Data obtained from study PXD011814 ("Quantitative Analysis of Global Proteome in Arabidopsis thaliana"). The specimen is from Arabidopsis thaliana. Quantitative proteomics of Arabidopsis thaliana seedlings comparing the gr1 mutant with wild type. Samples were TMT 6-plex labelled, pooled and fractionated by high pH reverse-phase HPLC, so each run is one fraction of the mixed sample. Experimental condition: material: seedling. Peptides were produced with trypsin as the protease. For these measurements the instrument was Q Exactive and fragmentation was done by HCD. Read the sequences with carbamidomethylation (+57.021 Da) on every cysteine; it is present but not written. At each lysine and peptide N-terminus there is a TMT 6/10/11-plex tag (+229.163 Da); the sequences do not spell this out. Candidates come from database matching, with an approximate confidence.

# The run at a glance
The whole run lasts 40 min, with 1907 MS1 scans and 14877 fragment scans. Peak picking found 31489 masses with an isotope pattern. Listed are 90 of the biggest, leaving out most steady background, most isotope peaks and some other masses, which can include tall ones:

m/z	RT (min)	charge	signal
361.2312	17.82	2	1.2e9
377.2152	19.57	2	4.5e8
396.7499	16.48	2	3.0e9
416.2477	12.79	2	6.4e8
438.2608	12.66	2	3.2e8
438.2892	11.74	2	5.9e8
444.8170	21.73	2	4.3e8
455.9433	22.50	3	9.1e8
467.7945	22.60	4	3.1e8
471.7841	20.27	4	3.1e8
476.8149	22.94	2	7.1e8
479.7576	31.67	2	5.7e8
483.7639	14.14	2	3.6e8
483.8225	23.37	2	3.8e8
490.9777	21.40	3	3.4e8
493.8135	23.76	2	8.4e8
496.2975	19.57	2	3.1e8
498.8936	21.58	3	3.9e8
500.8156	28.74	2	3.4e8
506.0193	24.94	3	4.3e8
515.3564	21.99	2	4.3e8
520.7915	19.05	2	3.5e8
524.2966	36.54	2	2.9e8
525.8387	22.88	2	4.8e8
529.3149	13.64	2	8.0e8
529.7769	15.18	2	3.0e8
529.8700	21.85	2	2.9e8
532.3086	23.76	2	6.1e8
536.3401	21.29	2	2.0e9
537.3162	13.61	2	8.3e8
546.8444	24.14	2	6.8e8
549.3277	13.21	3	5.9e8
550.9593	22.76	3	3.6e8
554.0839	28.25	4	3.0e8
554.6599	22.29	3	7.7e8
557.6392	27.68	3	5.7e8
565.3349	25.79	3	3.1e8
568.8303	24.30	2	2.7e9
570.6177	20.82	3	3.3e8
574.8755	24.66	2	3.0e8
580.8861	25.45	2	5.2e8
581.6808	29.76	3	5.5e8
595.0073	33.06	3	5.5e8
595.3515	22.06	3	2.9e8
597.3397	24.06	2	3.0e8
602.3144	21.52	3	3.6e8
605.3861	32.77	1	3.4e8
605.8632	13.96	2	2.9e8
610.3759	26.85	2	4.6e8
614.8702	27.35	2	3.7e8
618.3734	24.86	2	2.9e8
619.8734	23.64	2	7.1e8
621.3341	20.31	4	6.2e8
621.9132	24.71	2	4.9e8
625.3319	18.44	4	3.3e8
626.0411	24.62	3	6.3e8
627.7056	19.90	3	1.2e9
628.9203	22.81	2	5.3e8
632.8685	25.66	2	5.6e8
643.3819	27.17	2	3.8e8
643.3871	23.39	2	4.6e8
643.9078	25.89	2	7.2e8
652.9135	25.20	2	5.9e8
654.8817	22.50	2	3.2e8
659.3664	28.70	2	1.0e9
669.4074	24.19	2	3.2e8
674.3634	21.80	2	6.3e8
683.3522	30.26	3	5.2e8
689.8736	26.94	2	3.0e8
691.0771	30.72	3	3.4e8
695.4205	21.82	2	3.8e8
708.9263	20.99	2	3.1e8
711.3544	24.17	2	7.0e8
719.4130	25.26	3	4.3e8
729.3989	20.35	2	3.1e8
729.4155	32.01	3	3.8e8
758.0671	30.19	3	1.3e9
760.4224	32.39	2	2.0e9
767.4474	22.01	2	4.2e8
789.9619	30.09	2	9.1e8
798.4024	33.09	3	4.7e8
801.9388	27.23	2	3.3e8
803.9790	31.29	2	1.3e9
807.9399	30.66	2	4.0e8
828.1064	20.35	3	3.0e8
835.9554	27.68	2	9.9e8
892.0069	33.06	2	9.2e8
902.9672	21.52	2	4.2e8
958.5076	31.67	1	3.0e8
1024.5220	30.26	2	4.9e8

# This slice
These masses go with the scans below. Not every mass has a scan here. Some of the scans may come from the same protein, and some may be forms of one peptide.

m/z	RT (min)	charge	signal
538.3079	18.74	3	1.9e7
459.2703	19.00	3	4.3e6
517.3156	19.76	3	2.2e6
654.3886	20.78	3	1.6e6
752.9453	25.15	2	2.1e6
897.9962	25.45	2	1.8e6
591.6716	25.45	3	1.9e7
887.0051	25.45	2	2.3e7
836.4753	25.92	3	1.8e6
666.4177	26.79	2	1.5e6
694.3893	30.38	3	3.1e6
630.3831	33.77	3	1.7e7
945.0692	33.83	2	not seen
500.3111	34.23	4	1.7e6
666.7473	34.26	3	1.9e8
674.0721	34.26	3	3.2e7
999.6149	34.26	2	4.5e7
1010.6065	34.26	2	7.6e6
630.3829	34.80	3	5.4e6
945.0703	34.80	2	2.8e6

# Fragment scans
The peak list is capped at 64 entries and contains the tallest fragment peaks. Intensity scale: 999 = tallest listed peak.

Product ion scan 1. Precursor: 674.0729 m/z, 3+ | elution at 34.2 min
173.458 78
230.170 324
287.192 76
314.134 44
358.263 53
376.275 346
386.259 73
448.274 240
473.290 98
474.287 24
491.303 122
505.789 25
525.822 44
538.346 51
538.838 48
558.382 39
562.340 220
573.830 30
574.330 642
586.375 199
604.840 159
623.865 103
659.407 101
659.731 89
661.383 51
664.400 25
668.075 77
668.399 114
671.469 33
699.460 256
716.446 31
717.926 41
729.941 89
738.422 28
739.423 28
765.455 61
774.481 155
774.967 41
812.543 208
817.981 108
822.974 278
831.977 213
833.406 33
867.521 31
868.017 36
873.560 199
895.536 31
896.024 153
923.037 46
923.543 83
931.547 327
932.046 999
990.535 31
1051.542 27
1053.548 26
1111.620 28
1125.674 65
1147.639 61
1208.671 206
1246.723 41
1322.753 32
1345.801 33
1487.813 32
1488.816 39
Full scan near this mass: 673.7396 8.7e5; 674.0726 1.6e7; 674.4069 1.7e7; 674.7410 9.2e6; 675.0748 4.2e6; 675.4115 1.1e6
Leading candidate: unidentified

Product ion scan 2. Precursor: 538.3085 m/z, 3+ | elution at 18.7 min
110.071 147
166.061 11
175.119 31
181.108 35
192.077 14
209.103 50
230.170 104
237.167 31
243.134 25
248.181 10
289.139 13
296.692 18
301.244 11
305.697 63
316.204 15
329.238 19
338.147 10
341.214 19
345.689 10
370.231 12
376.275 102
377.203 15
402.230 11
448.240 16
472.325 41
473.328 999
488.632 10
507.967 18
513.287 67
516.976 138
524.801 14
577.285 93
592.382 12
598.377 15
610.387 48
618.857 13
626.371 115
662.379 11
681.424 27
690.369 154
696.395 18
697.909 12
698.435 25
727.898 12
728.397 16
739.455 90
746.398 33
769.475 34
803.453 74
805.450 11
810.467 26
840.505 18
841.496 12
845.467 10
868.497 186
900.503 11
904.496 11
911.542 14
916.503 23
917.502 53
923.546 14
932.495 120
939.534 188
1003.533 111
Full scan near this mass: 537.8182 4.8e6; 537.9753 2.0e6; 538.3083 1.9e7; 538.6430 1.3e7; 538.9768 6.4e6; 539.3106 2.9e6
Leading candidate: M(+15.99)AEILEAHPK (prob. 99%)
Protein: Cystathionine gamma-synthase 1, chloroplastic (CGS1, P55217)
Marked peaks:
- y2, 473.328
- b7-CH4SO, 939.534
- b6-CH4SO, 868.497
- b4, 690.369
- imm(H), 110.071
- precursor-CH4SO³⁺, 516.976
- b6, 932.495
- b4-CH4SO, 626.371
- b7, 1003.533
- whole tag, 230.170
- y1, 376.275
- b3, 577.285
- b5-CH4SO, 739.455
- b5, 803.453
- b3-CH4SO, 513.287
- y3²⁺, 305.697
- int AH, 209.103
- y3, 610.387
- int AH-CO, 181.108
- y2²⁺, 237.167
- y4, 681.424
- y5, 810.467
- int EI, 243.134
- y4²⁺, 341.214
- b2, 448.240
- b1, 377.203
- y6, 923.546
- y9²⁺, 618.857
- a6, 904.496
- int EAH, 338.147

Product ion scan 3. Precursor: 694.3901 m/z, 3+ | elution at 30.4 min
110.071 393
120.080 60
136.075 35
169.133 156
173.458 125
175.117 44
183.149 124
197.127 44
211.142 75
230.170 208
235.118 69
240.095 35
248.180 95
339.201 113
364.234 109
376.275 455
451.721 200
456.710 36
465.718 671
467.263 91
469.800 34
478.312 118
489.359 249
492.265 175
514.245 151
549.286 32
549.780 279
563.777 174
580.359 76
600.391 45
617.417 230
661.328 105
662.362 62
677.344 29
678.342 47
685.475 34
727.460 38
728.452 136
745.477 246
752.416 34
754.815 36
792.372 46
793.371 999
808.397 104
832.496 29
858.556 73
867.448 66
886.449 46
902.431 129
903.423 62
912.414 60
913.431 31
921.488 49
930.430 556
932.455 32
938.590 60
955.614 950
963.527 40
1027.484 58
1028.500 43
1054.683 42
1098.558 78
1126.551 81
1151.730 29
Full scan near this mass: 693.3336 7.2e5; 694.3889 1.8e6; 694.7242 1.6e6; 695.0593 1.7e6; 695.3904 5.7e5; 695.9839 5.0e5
Leading candidate: FDWDHPVPLQQIK (prob. 99%)
Protein: UDP-glucose 6-dehydrogenase 1 (UGD1, Q9FZE1)
Marked peaks:
- b4, 793.371
- y6, 955.614
- b5²⁺, 465.718
- b5, 930.430
- y1, 376.275
- imm(H), 110.071
- y2, 489.359
- y4, 745.477
- y3, 617.417
- whole tag, 230.170
- b2, 492.265
- b7²⁺, 563.777
- int PV-CO, 169.133
- b6²⁺, 514.245
- y4-NH3, 728.452
- a5, 902.431
- int PL-CO, 183.149
- y6²⁺, 478.312
- int PLQ, 339.201
- int PLQQ, 467.263
- b7, 1126.551
- a7, 1098.558
- int PL, 211.142
- y5, 858.556
- int HP, 235.118
- y6-NH3, 938.590
- b5-H2O, 912.414
- imm(F), 120.080
- b6, 1027.484
- b3, 678.342
- y3-NH3, 600.391
- int PV, 197.127
- y7, 1054.683
- b5-H2O²⁺, 456.710
- y6-NH3²⁺, 469.800
- y8, 1151.730

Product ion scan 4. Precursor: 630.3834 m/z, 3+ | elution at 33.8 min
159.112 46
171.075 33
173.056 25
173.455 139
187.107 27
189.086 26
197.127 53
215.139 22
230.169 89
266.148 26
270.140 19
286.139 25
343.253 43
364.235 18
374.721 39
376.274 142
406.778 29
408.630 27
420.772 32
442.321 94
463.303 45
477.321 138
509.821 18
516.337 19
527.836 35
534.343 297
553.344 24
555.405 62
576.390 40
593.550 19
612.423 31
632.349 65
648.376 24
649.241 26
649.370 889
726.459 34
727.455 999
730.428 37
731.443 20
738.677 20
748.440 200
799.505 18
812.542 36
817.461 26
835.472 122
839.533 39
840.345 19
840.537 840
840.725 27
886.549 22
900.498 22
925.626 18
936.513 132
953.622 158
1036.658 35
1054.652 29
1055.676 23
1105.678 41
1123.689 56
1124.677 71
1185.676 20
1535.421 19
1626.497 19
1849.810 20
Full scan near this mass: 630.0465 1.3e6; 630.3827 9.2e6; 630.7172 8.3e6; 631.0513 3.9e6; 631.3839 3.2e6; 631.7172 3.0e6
Leading candidate: LVLGDIITSVN(+0.98)GTK (prob. 99%)
Protein: Protease Do-like 1, chloroplastic (DEGP1, O22609)
Marked peaks:
- b5, 727.455
- y4, 649.370
- b6, 840.537
- y3, 534.343
- y5, 748.440
- b7, 953.622
- y1, 376.274
- y2, 477.321
- y7, 936.513
- y6, 835.472
- b2, 442.321
- whole tag, 230.169
- y4-NH3, 632.349
- b3, 555.405
- b9-H2O, 1123.689
- int IT-H2O, 197.127
- int SV-CO, 159.112
- b1, 343.253
- y5²⁺, 374.721
- y5-H2O, 730.428
- a6, 812.542
- b8-H2O, 1036.658
- int TS-H2O, 171.075
- b4, 612.423
- int SV, 187.107
- int TS, 189.086
- y6-H2O, 817.461
- int LGD, 286.139
- int GD, 173.056
- int IT, 215.139
- y3-H2O, 516.337
- a7, 925.626

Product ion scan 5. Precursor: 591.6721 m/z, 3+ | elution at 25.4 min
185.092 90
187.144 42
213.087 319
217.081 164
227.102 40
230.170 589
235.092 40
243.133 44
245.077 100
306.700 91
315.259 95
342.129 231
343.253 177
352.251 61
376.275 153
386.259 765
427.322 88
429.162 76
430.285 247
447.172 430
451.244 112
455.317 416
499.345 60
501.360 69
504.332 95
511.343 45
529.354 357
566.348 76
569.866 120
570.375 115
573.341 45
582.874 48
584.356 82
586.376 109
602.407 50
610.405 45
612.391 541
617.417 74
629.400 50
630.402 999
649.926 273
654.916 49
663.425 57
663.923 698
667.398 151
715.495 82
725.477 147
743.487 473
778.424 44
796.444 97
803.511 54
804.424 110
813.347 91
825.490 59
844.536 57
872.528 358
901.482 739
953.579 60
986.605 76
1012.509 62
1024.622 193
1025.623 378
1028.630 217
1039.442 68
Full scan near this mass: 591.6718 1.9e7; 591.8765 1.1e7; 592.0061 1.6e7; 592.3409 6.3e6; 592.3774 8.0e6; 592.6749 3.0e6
Leading candidate: ISVTLEPKPDES (prob. 99%)
Protein: Protease Do-like 1, chloroplastic (DEGP1, O22609)
Marked peaks:
- b4, 630.402
- y6, 901.482
- b8²⁺, 663.923
- whole tag, 230.170
- b4-H2O, 612.391
- b5, 743.487
- y4, 447.172
- int PK, 455.317
- b6, 872.528
- b3, 529.354
- int PD, 213.087
- b2, 430.285
- int PDE, 342.129
- b1, 343.253
- y2-H2O, 217.081
- int PKPD, 667.398
- b5-H2O, 725.477
- y6²⁺, 451.244
- y5, 804.424
- int DE, 245.077
- int PKPDE, 796.444
- a1, 315.259
- int PD-CO, 185.092
- int PK-CO, 427.322
- a5, 715.495
- int EPK, 584.356
- y4-H2O, 429.162
- int EPK-H2O, 566.348
- a3, 501.360
- y7-H2O, 1012.509
- a6, 844.536
- a4, 602.407
- b8-H2O²⁺, 654.916
- b3-H2O, 511.343
- int LE, 243.133
- y2, 235.092
- int EP, 227.102

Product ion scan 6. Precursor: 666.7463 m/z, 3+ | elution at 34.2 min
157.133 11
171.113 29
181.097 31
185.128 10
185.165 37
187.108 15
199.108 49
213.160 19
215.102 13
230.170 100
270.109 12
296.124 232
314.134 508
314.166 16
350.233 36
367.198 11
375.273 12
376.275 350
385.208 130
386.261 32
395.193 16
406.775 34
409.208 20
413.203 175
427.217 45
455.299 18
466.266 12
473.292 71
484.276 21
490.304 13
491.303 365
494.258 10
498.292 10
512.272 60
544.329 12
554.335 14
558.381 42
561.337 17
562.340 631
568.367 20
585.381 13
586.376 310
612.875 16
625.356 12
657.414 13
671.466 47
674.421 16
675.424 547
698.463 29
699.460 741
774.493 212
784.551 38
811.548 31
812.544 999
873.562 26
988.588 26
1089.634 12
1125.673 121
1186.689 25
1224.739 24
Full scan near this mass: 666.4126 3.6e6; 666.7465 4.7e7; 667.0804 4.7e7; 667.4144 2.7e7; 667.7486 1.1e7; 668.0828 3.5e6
Leading candidate: GVSLLLPTDVVIADK (prob. 99%)
Protein: Phosphoglycerate kinase 2, chloroplastic (At1g56190, P50318) (or a close relative)
Marked peaks:
- b6, 812.544
- b5, 699.460
- y3, 562.340
- y4, 675.424
- int PTD, 314.134
- y2, 491.303
- y1, 376.275
- b4, 586.376
- int PTD-H2O, 296.124
- y5, 774.493
- int PTDV, 413.203
- b9, 1125.673
- whole tag, 230.170
- b3, 473.292
- int PTDVV, 512.272
- int PT, 199.108
- a5, 671.466
- int LPTD, 427.217
- a4, 558.381
- a6, 784.551
- int VI-CO, 185.165
- b2, 386.261
- int PT-H2O, 181.097
- int PT-CO, 171.113
- y6, 873.562
- y7, 988.588
- y9, 1186.689
- b10, 1224.739
- b4-H2O, 568.367
- int VI, 213.160
- int VS, 187.108
- int DV, 215.102
- y4-H2O, 657.414
- y8, 1089.634
- y3-H2O, 544.329
- int PTDVVI, 625.356
- int IA-CO, 157.133
- int IA, 185.128

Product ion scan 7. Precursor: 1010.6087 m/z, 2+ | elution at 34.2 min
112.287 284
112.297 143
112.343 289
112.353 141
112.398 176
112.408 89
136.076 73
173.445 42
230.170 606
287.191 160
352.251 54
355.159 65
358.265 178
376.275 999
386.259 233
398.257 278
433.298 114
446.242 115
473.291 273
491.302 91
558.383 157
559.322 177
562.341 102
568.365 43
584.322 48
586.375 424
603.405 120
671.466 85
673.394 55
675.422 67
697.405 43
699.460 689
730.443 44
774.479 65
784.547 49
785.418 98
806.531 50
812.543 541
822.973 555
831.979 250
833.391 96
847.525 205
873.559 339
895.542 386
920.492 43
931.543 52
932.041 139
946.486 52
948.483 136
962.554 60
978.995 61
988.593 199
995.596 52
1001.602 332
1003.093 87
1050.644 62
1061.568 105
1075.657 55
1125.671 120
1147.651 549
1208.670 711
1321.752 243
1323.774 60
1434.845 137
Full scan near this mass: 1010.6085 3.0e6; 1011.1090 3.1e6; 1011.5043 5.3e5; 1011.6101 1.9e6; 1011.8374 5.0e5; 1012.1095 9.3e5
Relative to scan 6, the neutral mass is about 21.99 Da heavier. The peaks in common include scan 6's b4, b5, b6, y1, y2, y3, y4 and y6. Moved by the same mass: that scan's b9 to 1147.651, y9 to 1208.670.
Leading candidate: GVSLLLPTDVVIADK, carrying a sodium ion in place of a proton (+21.982 Da) at an undetermined site (prob. 90%)
Protein: Phosphoglycerate kinase 2, chloroplastic (At1g56190, P50318) (or a close relative)
Marked peaks:
- y1, 376.275
- y9, 1208.670
- b5, 699.460
- whole tag, 230.170
- b9, 1147.651
- b6, 812.543
- b4, 586.375
- y6, 873.559
- precursor-H2O²⁺, 1001.602
- b3, 473.291
- y10, 1321.752
- b2, 386.259
- a2, 358.265
- b1, 287.191
- a4, 558.383
- y11, 1434.845
- y3, 562.341
- y2, 491.302
- a5, 671.466
- y4, 675.422
- a6, 784.547
- b4-H2O, 568.365

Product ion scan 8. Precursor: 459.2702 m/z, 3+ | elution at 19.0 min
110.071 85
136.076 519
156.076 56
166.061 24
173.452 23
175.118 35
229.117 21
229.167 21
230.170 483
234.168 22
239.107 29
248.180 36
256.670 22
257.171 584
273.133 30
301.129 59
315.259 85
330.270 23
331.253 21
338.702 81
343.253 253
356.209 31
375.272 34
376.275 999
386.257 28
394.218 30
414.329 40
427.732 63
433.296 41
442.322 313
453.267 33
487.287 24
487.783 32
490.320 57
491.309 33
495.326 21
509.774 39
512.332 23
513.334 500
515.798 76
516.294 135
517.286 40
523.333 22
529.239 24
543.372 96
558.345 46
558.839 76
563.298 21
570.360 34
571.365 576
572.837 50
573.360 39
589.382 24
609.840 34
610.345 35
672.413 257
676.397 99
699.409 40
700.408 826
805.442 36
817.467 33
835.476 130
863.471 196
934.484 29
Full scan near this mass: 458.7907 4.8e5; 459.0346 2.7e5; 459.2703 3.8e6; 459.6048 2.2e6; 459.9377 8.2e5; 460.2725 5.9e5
Leading candidate: LVEEYHK (prob. 99%)
Protein: Serine carboxypeptidase-like 9 (SCPL9, O64811) (or a close relative)
Marked peaks:
- y1, 376.275
- b4, 700.408
- y2²⁺, 257.171
- b3, 571.365
- imm(Y), 136.076
- y2, 513.334
- whole tag, 230.170
- b2, 442.322
- a4, 672.413
- b1, 343.253
- b5, 863.471
- a5, 835.476
- y3, 676.397
- a3, 543.372
- imm(H), 110.071
- a1, 315.259
- y3²⁺, 338.702
- int YH, 301.129
- a2, 414.329
- y4, 805.442
- precursor-H2O³⁺, 453.267
- int YH-CO, 273.133
- y4-H2O²⁺, 394.218
- y5, 934.484
- int VE, 229.117
- y2-H2O, 495.326

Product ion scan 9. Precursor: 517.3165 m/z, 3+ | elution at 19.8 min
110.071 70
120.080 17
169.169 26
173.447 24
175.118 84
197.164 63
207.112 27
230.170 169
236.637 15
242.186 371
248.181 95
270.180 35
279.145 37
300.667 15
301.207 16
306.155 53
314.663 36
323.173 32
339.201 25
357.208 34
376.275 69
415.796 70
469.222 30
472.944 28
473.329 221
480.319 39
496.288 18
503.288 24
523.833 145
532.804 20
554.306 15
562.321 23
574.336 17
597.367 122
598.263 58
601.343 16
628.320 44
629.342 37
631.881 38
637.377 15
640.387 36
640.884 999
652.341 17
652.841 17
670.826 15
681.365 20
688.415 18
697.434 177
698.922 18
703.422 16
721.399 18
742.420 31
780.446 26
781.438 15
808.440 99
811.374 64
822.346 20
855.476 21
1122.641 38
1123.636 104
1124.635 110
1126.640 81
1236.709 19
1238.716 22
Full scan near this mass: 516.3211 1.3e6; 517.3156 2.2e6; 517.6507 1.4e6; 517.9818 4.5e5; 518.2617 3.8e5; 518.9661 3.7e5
Leading candidate: unassigned

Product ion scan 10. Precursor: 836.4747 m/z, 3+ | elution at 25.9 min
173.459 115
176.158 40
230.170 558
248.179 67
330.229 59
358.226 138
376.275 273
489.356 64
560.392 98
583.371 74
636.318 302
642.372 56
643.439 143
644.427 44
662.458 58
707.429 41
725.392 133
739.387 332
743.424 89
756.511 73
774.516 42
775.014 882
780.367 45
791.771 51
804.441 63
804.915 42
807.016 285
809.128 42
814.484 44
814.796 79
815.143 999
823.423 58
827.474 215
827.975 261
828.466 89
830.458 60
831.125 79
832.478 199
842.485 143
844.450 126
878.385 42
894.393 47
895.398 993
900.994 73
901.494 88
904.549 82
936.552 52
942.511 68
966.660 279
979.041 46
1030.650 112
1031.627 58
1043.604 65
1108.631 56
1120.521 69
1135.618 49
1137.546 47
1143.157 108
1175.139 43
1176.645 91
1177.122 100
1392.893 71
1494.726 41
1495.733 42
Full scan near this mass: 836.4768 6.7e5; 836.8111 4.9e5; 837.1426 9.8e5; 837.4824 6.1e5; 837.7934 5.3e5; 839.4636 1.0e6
Leading candidate: QYDGSDPQKPLLM(+15.99)AIK (prob. 99%)
Protein: Membrane steroid-binding protein 1 (MSBP1, Q9XFM6)
Marked peaks:
- precursor-CH4SO³⁺, 815.143
- b6, 895.398
- y10-CH4SO²⁺, 775.014
- whole tag, 230.170
- b9²⁺, 739.387
- b3, 636.318
- y10²⁺, 807.016
- y1, 376.275
- b1, 358.226
- b11²⁺, 844.450
- y7, 1030.650
- y3, 560.392
- b12²⁺ isotope, 901.494
- y13-CH4SO²⁺, 904.549
- int PQK, 583.371
- y5-CH4SO, 756.511
- b12²⁺, 900.994
- b8, 1120.521
- y2, 489.356
- precursor-H2O³⁺, 830.458
- a1, 330.229
- y13²⁺, 936.552
- b5, 780.367
- b6-NH3, 878.385
- y4, 707.429

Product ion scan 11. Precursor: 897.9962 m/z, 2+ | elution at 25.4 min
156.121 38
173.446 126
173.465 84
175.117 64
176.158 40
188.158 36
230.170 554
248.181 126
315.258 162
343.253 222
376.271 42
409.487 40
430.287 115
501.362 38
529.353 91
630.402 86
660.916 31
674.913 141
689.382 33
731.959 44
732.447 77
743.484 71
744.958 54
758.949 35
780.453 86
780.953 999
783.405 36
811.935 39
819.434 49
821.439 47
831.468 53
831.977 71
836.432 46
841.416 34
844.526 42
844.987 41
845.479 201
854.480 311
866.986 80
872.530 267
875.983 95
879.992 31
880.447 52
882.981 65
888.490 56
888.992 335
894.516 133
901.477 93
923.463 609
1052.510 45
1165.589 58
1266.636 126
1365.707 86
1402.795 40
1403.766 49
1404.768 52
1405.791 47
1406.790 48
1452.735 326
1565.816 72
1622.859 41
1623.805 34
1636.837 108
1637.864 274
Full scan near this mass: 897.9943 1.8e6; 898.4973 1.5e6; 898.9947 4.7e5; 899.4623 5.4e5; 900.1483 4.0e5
Relative to scan 5, the neutral mass is about 21.98 Da heavier. Recurring here: that scan's b1, b2, b3, b4, b5 and b6. Moved by the same mass: scan 5's y6 to 923.463.
Leading candidate: ISVTLEPKPDES with a sodium ion in place of a proton (+21.982 Da); the site is not settled (prob. 90%)
Protein: Protease Do-like 1, chloroplastic (DEGP1, O22609)
Marked peaks:
- b10²⁺, 780.953
- y6, 923.463
- whole tag, 230.170
- precursor-H2O²⁺, 888.992
- y11, 1452.735
- b6, 872.530
- b1, 343.253
- b11²⁺, 845.479
- a1, 315.258
- y9, 1266.636
- b2, 430.287
- b3, 529.353
- b4, 630.402
- y10, 1365.707
- b5, 743.484
- y8, 1165.589
- y7, 1052.510
- a3, 501.362
- int PKPD(+21.98), 689.382

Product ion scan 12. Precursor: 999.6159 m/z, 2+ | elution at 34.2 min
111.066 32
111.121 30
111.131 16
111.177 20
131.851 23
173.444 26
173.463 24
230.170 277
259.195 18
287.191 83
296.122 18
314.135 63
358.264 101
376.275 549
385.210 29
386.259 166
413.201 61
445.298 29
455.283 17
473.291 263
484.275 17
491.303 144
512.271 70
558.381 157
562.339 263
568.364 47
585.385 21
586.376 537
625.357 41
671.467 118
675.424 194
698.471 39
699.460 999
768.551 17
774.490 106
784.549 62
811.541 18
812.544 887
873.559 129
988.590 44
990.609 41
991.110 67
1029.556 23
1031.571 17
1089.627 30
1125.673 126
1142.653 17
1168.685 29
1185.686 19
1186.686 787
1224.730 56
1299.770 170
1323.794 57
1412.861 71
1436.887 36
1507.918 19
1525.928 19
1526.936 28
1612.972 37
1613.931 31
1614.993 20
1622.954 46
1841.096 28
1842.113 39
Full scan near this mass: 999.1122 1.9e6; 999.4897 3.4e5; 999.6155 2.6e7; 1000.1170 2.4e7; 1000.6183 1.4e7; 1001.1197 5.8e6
The same neutral mass as scan 6, at another charge and at about the same time. Recurring here: that scan's y2, y3, y4, y5, y6, y7, y8 and y9.
Leading candidate: GVSLLLPTDVVIADK (prob. 99%)
Protein: Phosphoglycerate kinase 2, chloroplastic (At1g56190, P50318) (or a close relative)
Marked peaks:
- b5, 699.460
- b6, 812.544
- y9, 1186.686
- y1, 376.275
- b4, 586.376
- whole tag, 230.170
- y3, 562.339
- b3, 473.291
- y4, 675.424
- y10, 1299.770
- b2, 386.259
- a4, 558.381
- y2, 491.303
- y6, 873.559
- b9, 1125.673
- a5, 671.467
- y5, 774.490
- a2, 358.264
- b1, 287.191
- y11, 1412.861
- int PTDVV, 512.271
- precursor-NH3²⁺, 991.110
- int PTD, 314.135
- a6, 784.549
- int PTDV, 413.201
- b10, 1224.730
- b4-H2O, 568.364
- b14, 1622.954
- y7, 988.590
- precursor-H2O²⁺, 990.609
- int PTDVVI, 625.357
- y13, 1612.972
- b12, 1436.887
- y8, 1089.627
- a3, 445.298
- y9-H2O, 1168.685
- y12 isotope, 1526.936
- y12, 1525.928
- b13, 1507.918
- int PTD-H2O, 296.122
- a1, 259.195
- b3-H2O, 455.283

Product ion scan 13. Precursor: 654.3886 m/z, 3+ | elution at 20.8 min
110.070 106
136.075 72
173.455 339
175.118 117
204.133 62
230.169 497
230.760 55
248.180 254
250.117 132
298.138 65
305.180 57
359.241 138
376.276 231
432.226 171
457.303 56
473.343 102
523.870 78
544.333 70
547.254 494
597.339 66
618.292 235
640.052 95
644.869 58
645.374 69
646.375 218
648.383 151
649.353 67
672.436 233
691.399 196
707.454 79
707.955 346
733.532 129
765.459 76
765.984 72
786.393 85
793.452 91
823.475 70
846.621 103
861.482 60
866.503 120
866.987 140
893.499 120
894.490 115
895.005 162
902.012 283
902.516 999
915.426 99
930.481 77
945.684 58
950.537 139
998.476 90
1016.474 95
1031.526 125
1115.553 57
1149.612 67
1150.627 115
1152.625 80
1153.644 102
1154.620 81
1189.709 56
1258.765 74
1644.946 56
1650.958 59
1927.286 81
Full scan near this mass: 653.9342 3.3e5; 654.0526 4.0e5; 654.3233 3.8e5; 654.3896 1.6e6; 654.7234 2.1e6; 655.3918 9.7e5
Leading candidate: SDDAPAETVLKK (prob. 99%)
Protein: Membrane steroid-binding protein 1 (MSBP1, Q9XFM6)
Marked peaks:
- whole tag, 230.169
- b3, 547.254
- y9²⁺, 707.955
- b4, 618.292
- y8²⁺, 672.436
- y1, 376.276
- b2, 432.226
- precursor-H2O³⁺, 648.383
- y2, 733.532
- y3, 846.621
- y4²⁺, 473.343
- b7, 915.426
- b8, 1016.474
- b11²⁺, 793.452
- b8-H2O, 998.476
- b6, 786.393
- y5²⁺, 523.870
- y10²⁺, 765.459
- int PAE, 298.138
- y4, 945.684
- b9, 1115.553
- y11, 1644.946

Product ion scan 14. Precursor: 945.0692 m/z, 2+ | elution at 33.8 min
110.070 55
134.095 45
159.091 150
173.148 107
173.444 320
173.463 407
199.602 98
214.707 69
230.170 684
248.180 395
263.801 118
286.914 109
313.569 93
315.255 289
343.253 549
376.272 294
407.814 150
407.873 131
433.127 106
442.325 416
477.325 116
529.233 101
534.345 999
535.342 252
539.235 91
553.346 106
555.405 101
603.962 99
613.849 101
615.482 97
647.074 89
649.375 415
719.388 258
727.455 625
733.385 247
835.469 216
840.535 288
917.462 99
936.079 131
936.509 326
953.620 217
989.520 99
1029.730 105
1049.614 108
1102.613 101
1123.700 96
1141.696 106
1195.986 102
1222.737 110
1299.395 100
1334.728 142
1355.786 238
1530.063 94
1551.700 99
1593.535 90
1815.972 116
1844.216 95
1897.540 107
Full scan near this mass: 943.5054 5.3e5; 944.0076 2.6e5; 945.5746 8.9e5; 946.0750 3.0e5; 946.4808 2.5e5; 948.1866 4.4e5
Same neutral mass as scan 4, in a different charge state and at about the same time. Recurring here: scan 4's b6, b7, y1, y2, y3, y4, y6 and y7.
Leading candidate: LVLGDIITSVN(+0.98)GTK (prob. 99%)
Protein: Protease Do-like 1, chloroplastic (DEGP1, O22609)
Marked peaks:
- y3, 534.345
- whole tag, 230.170
- b5, 727.455
- b1, 343.253
- b2, 442.325
- y4, 649.375
- y7, 936.509
- y1, 376.272
- a1, 315.255
- b6, 840.535
- b11, 1355.786
- b7, 953.620
- y6, 835.469
- y11, 1334.728
- precursor-H2O²⁺, 936.079
- y2, 477.325
- b10-H2O, 1222.737
- y8, 1049.614
- b9, 1141.696
- b3, 555.405
- b9-H2O, 1123.700

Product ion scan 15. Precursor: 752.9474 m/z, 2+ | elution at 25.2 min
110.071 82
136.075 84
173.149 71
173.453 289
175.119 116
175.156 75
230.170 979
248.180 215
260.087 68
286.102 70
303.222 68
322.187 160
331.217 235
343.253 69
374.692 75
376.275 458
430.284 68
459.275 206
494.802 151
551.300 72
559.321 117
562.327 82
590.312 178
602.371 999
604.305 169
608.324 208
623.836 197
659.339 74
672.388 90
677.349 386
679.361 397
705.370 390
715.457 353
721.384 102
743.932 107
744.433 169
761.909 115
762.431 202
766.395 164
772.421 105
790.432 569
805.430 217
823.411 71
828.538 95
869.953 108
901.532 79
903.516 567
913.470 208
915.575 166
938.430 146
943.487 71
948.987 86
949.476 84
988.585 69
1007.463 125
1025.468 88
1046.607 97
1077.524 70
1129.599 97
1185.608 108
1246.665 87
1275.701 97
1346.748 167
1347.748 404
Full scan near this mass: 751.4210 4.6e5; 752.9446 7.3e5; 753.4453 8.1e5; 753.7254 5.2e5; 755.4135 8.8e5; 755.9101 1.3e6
Leading candidate: TQMSILPEK (prob. 90%)
Protein: Folylpolyglutamate synthase (FPGS1, F4K2A1)
Marked peaks:
- y3, 602.371
- whole tag, 230.170
- b5, 790.432
- b6, 903.516
- y1, 376.275
- b4, 677.349
- y4, 715.457
- b1, 331.217
- b2, 459.275
- b3, 590.312
- precursor-NH3²⁺, 744.433
- y6, 915.575
- precursor-H2O²⁺, 743.932
- b5-H2O, 772.421
- y7, 1046.607
- b8, 1129.599
- y5, 828.538
- a3, 562.327
- b4-H2O, 659.339
- a1, 303.222

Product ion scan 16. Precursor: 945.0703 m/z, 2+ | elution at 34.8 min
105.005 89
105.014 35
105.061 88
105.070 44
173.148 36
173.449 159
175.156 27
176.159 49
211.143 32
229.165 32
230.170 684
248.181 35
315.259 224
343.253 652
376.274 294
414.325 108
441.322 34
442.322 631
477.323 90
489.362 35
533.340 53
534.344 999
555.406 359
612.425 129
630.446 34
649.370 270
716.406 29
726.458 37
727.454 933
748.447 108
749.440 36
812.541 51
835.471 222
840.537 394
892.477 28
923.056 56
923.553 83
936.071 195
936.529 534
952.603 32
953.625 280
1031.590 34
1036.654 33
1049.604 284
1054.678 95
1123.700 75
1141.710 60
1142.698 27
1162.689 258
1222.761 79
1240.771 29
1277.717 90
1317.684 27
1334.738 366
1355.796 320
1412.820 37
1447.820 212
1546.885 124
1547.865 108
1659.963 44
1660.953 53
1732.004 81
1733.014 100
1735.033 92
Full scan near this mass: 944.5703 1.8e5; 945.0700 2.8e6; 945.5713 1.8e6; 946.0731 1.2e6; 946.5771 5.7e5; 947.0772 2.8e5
The same precursor as scan 14. Shared peaks include that scan's y1, y2, y3, y4, y6, y7, y8 and y11.
Leading candidate: LVLGDIITSVN(+0.98)GTK (prob. 99%)
Protein: Protease Do-like 1, chloroplastic (DEGP1, O22609)
Marked peaks:
- y3, 534.344
- b5, 727.454
- whole tag, 230.170
- b1, 343.253
- b2, 442.322
- y7, 936.529
- b6, 840.537
- y11, 1334.738
- b3, 555.406
- b11, 1355.796
- y1, 376.274
- y8, 1049.604
- b7, 953.625
- y4, 649.370
- y9, 1162.689
- a1, 315.259
- y6, 835.471
- y12, 1447.820
- precursor-H2O²⁺, 936.071
- b4, 612.425
- y13, 1546.885
- y5, 748.447
- a2, 414.325
- b8, 1054.678
- y10, 1277.717
- y2, 477.323
- b10-H2O, 1222.761
- b9-H2O, 1123.700
- b9, 1141.710
- a6, 812.541
- b12, 1412.820
- y8-H2O, 1031.590
- b8-H2O, 1036.654
- b10, 1240.771

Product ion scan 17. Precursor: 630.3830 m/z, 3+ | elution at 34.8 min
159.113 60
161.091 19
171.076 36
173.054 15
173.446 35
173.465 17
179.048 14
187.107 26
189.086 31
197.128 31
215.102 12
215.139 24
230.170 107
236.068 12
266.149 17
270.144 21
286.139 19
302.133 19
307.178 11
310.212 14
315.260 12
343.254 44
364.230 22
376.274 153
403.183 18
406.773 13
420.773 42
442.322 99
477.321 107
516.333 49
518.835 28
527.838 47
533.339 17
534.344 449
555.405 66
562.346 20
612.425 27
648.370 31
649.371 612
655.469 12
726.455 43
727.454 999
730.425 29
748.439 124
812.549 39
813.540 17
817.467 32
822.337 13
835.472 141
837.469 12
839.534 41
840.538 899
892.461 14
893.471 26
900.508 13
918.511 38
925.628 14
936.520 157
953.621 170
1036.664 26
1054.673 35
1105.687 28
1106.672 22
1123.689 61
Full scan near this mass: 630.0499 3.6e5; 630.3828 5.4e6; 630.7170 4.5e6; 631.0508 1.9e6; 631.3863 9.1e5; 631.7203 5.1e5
The same neutral mass as scan 16, at another charge and at about the same time. Recurring here: scan 16's b8, y1, y2, y3, y4, y5, y6 and y7.
Leading candidate: LVLGDIITSVN(+0.98)GTK (prob. 99%)
Protein: Protease Do-like 1, chloroplastic (DEGP1, O22609)
Marked peaks:
- b5, 727.454
- b6, 840.538
- y4, 649.371
- y3, 534.344
- b7, 953.621
- y7, 936.520
- y1, 376.274
- y6, 835.472
- y5, 748.439
- whole tag, 230.170
- y2, 477.321
- b2, 442.322
- b3, 555.405
- b9-H2O, 1123.689
- int SV-CO, 159.113
- y3-H2O, 516.333
- b1, 343.254
- y7-H2O, 918.511
- int TS-H2O, 171.076
- b8, 1054.673
- y6-H2O, 817.467
- int TS, 189.086
- int IT-H2O, 197.128
- y5-H2O, 730.425
- b4, 612.425
- int SV, 187.107
- b8-H2O, 1036.664
- int IT, 215.139
- int TS-CO, 161.091
- int SVN(+0.98), 302.133
- int LGD, 286.139
- int TSVN(+0.98), 403.183
- int GD, 173.054
- a7, 925.628
- a1, 315.260
- int VN(+0.98), 215.102

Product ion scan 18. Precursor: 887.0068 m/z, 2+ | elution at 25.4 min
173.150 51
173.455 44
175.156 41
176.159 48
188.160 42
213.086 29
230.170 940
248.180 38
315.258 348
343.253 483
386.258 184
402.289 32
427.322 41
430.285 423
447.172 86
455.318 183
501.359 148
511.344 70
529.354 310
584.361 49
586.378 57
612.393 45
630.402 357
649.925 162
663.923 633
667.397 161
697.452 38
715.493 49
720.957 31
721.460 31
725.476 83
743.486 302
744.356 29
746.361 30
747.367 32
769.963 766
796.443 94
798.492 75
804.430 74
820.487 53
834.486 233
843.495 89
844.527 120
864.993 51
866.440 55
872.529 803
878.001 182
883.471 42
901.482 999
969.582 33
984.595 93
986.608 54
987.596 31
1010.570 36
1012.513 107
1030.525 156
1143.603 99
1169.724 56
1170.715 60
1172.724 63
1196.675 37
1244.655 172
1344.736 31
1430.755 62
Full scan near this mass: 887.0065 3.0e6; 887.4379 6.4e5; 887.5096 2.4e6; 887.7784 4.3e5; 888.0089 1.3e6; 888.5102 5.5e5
The same neutral mass as scan 5, at another charge and at about the same time. The peaks in common include scan 5's b3, b4, b5, b6, b8²⁺, y4, y5 and y6.
Leading candidate: ISVTLEPKPDES (prob. 99%)
Protein: Protease Do-like 1, chloroplastic (DEGP1, O22609)
Marked peaks:
- y6, 901.482
- whole tag, 230.170
- b6, 872.529
- b10²⁺, 769.963
- b8²⁺, 663.923
- b1, 343.253
- b2, 430.285
- b4, 630.402
- a1, 315.258
- b3, 529.354
- b5, 743.486
- b11²⁺, 834.486
- int PK, 455.318
- precursor-H2O²⁺, 878.001
- y9, 1244.655
- int PKPD, 667.397
- y7, 1030.525
- a3, 501.359
- y7-H2O, 1012.513
- y8, 1143.603
- int PKPDE, 796.443
- y4, 447.172
- b5-H2O, 725.476
- y5, 804.430
- b3-H2O, 511.344
- y11, 1430.755
- int EPK, 584.361
- a5, 715.493
- b4-H2O, 612.393
- y6-H2O, 883.471
- int PK-CO, 427.322
- b7, 969.582
- a2, 402.289
- int PD, 213.086

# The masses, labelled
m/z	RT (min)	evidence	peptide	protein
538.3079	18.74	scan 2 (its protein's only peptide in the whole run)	M(+15.99)AEILEAHPK	CGS1 (rests on one peptide)
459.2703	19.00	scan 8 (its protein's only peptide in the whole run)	LVEEYHK	SCPL9 (or a close relative) (rests on one peptide)
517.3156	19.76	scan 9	unlabelled	-
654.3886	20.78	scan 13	SDDAPAETVLKK	MSBP1
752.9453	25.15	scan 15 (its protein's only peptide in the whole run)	TQMSILPEK	FPGS1 (rests on one peptide)
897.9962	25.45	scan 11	ISVTLEPKPDES and a sodium ion in place of a proton (+21.982 Da), position not fixed by the fragments	DEGP1
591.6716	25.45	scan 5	ISVTLEPKPDES	DEGP1
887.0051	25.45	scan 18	ISVTLEPKPDES	DEGP1
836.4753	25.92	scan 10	QYDGSDPQKPLLM(+15.99)AIK	MSBP1
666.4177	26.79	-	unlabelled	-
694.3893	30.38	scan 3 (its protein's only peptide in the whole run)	FDWDHPVPLQQIK	UGD1 (rests on one peptide)
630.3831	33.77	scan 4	LVLGDIITSVN(+0.98)GTK	DEGP1
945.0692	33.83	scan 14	LVLGDIITSVN(+0.98)GTK	DEGP1
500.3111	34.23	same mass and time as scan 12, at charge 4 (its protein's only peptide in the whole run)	GVSLLLPTDVVIADK	At1g56190 (or a close relative) (rests on one peptide)
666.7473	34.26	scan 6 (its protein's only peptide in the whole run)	GVSLLLPTDVVIADK	At1g56190 (or a close relative) (rests on one peptide)
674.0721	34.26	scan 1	unlabelled	-
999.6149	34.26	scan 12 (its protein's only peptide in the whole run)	GVSLLLPTDVVIADK	At1g56190 (or a close relative) (rests on one peptide)
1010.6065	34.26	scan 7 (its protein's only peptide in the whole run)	GVSLLLPTDVVIADK plus a sodium ion in place of a proton (+21.982 Da), site not determined	At1g56190 (or a close relative) (rests on one peptide)
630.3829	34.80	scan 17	LVLGDIITSVN(+0.98)GTK	DEGP1
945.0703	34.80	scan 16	LVLGDIITSVN(+0.98)GTK	DEGP1

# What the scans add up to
- Scans 4, 5, 11, 14, 16, 17 and 18: 2 peptides of Protease Do-like 1, chloroplastic (DEGP1, O22609). These scans cover residues 382-395 and 428-439 of its 439 residues.
- Scans 10 and 13: 2 peptides of Membrane steroid-binding protein 1 (MSBP1, Q9XFM6). These scans cover residues 82-97 and 207-218 of its 220 residues.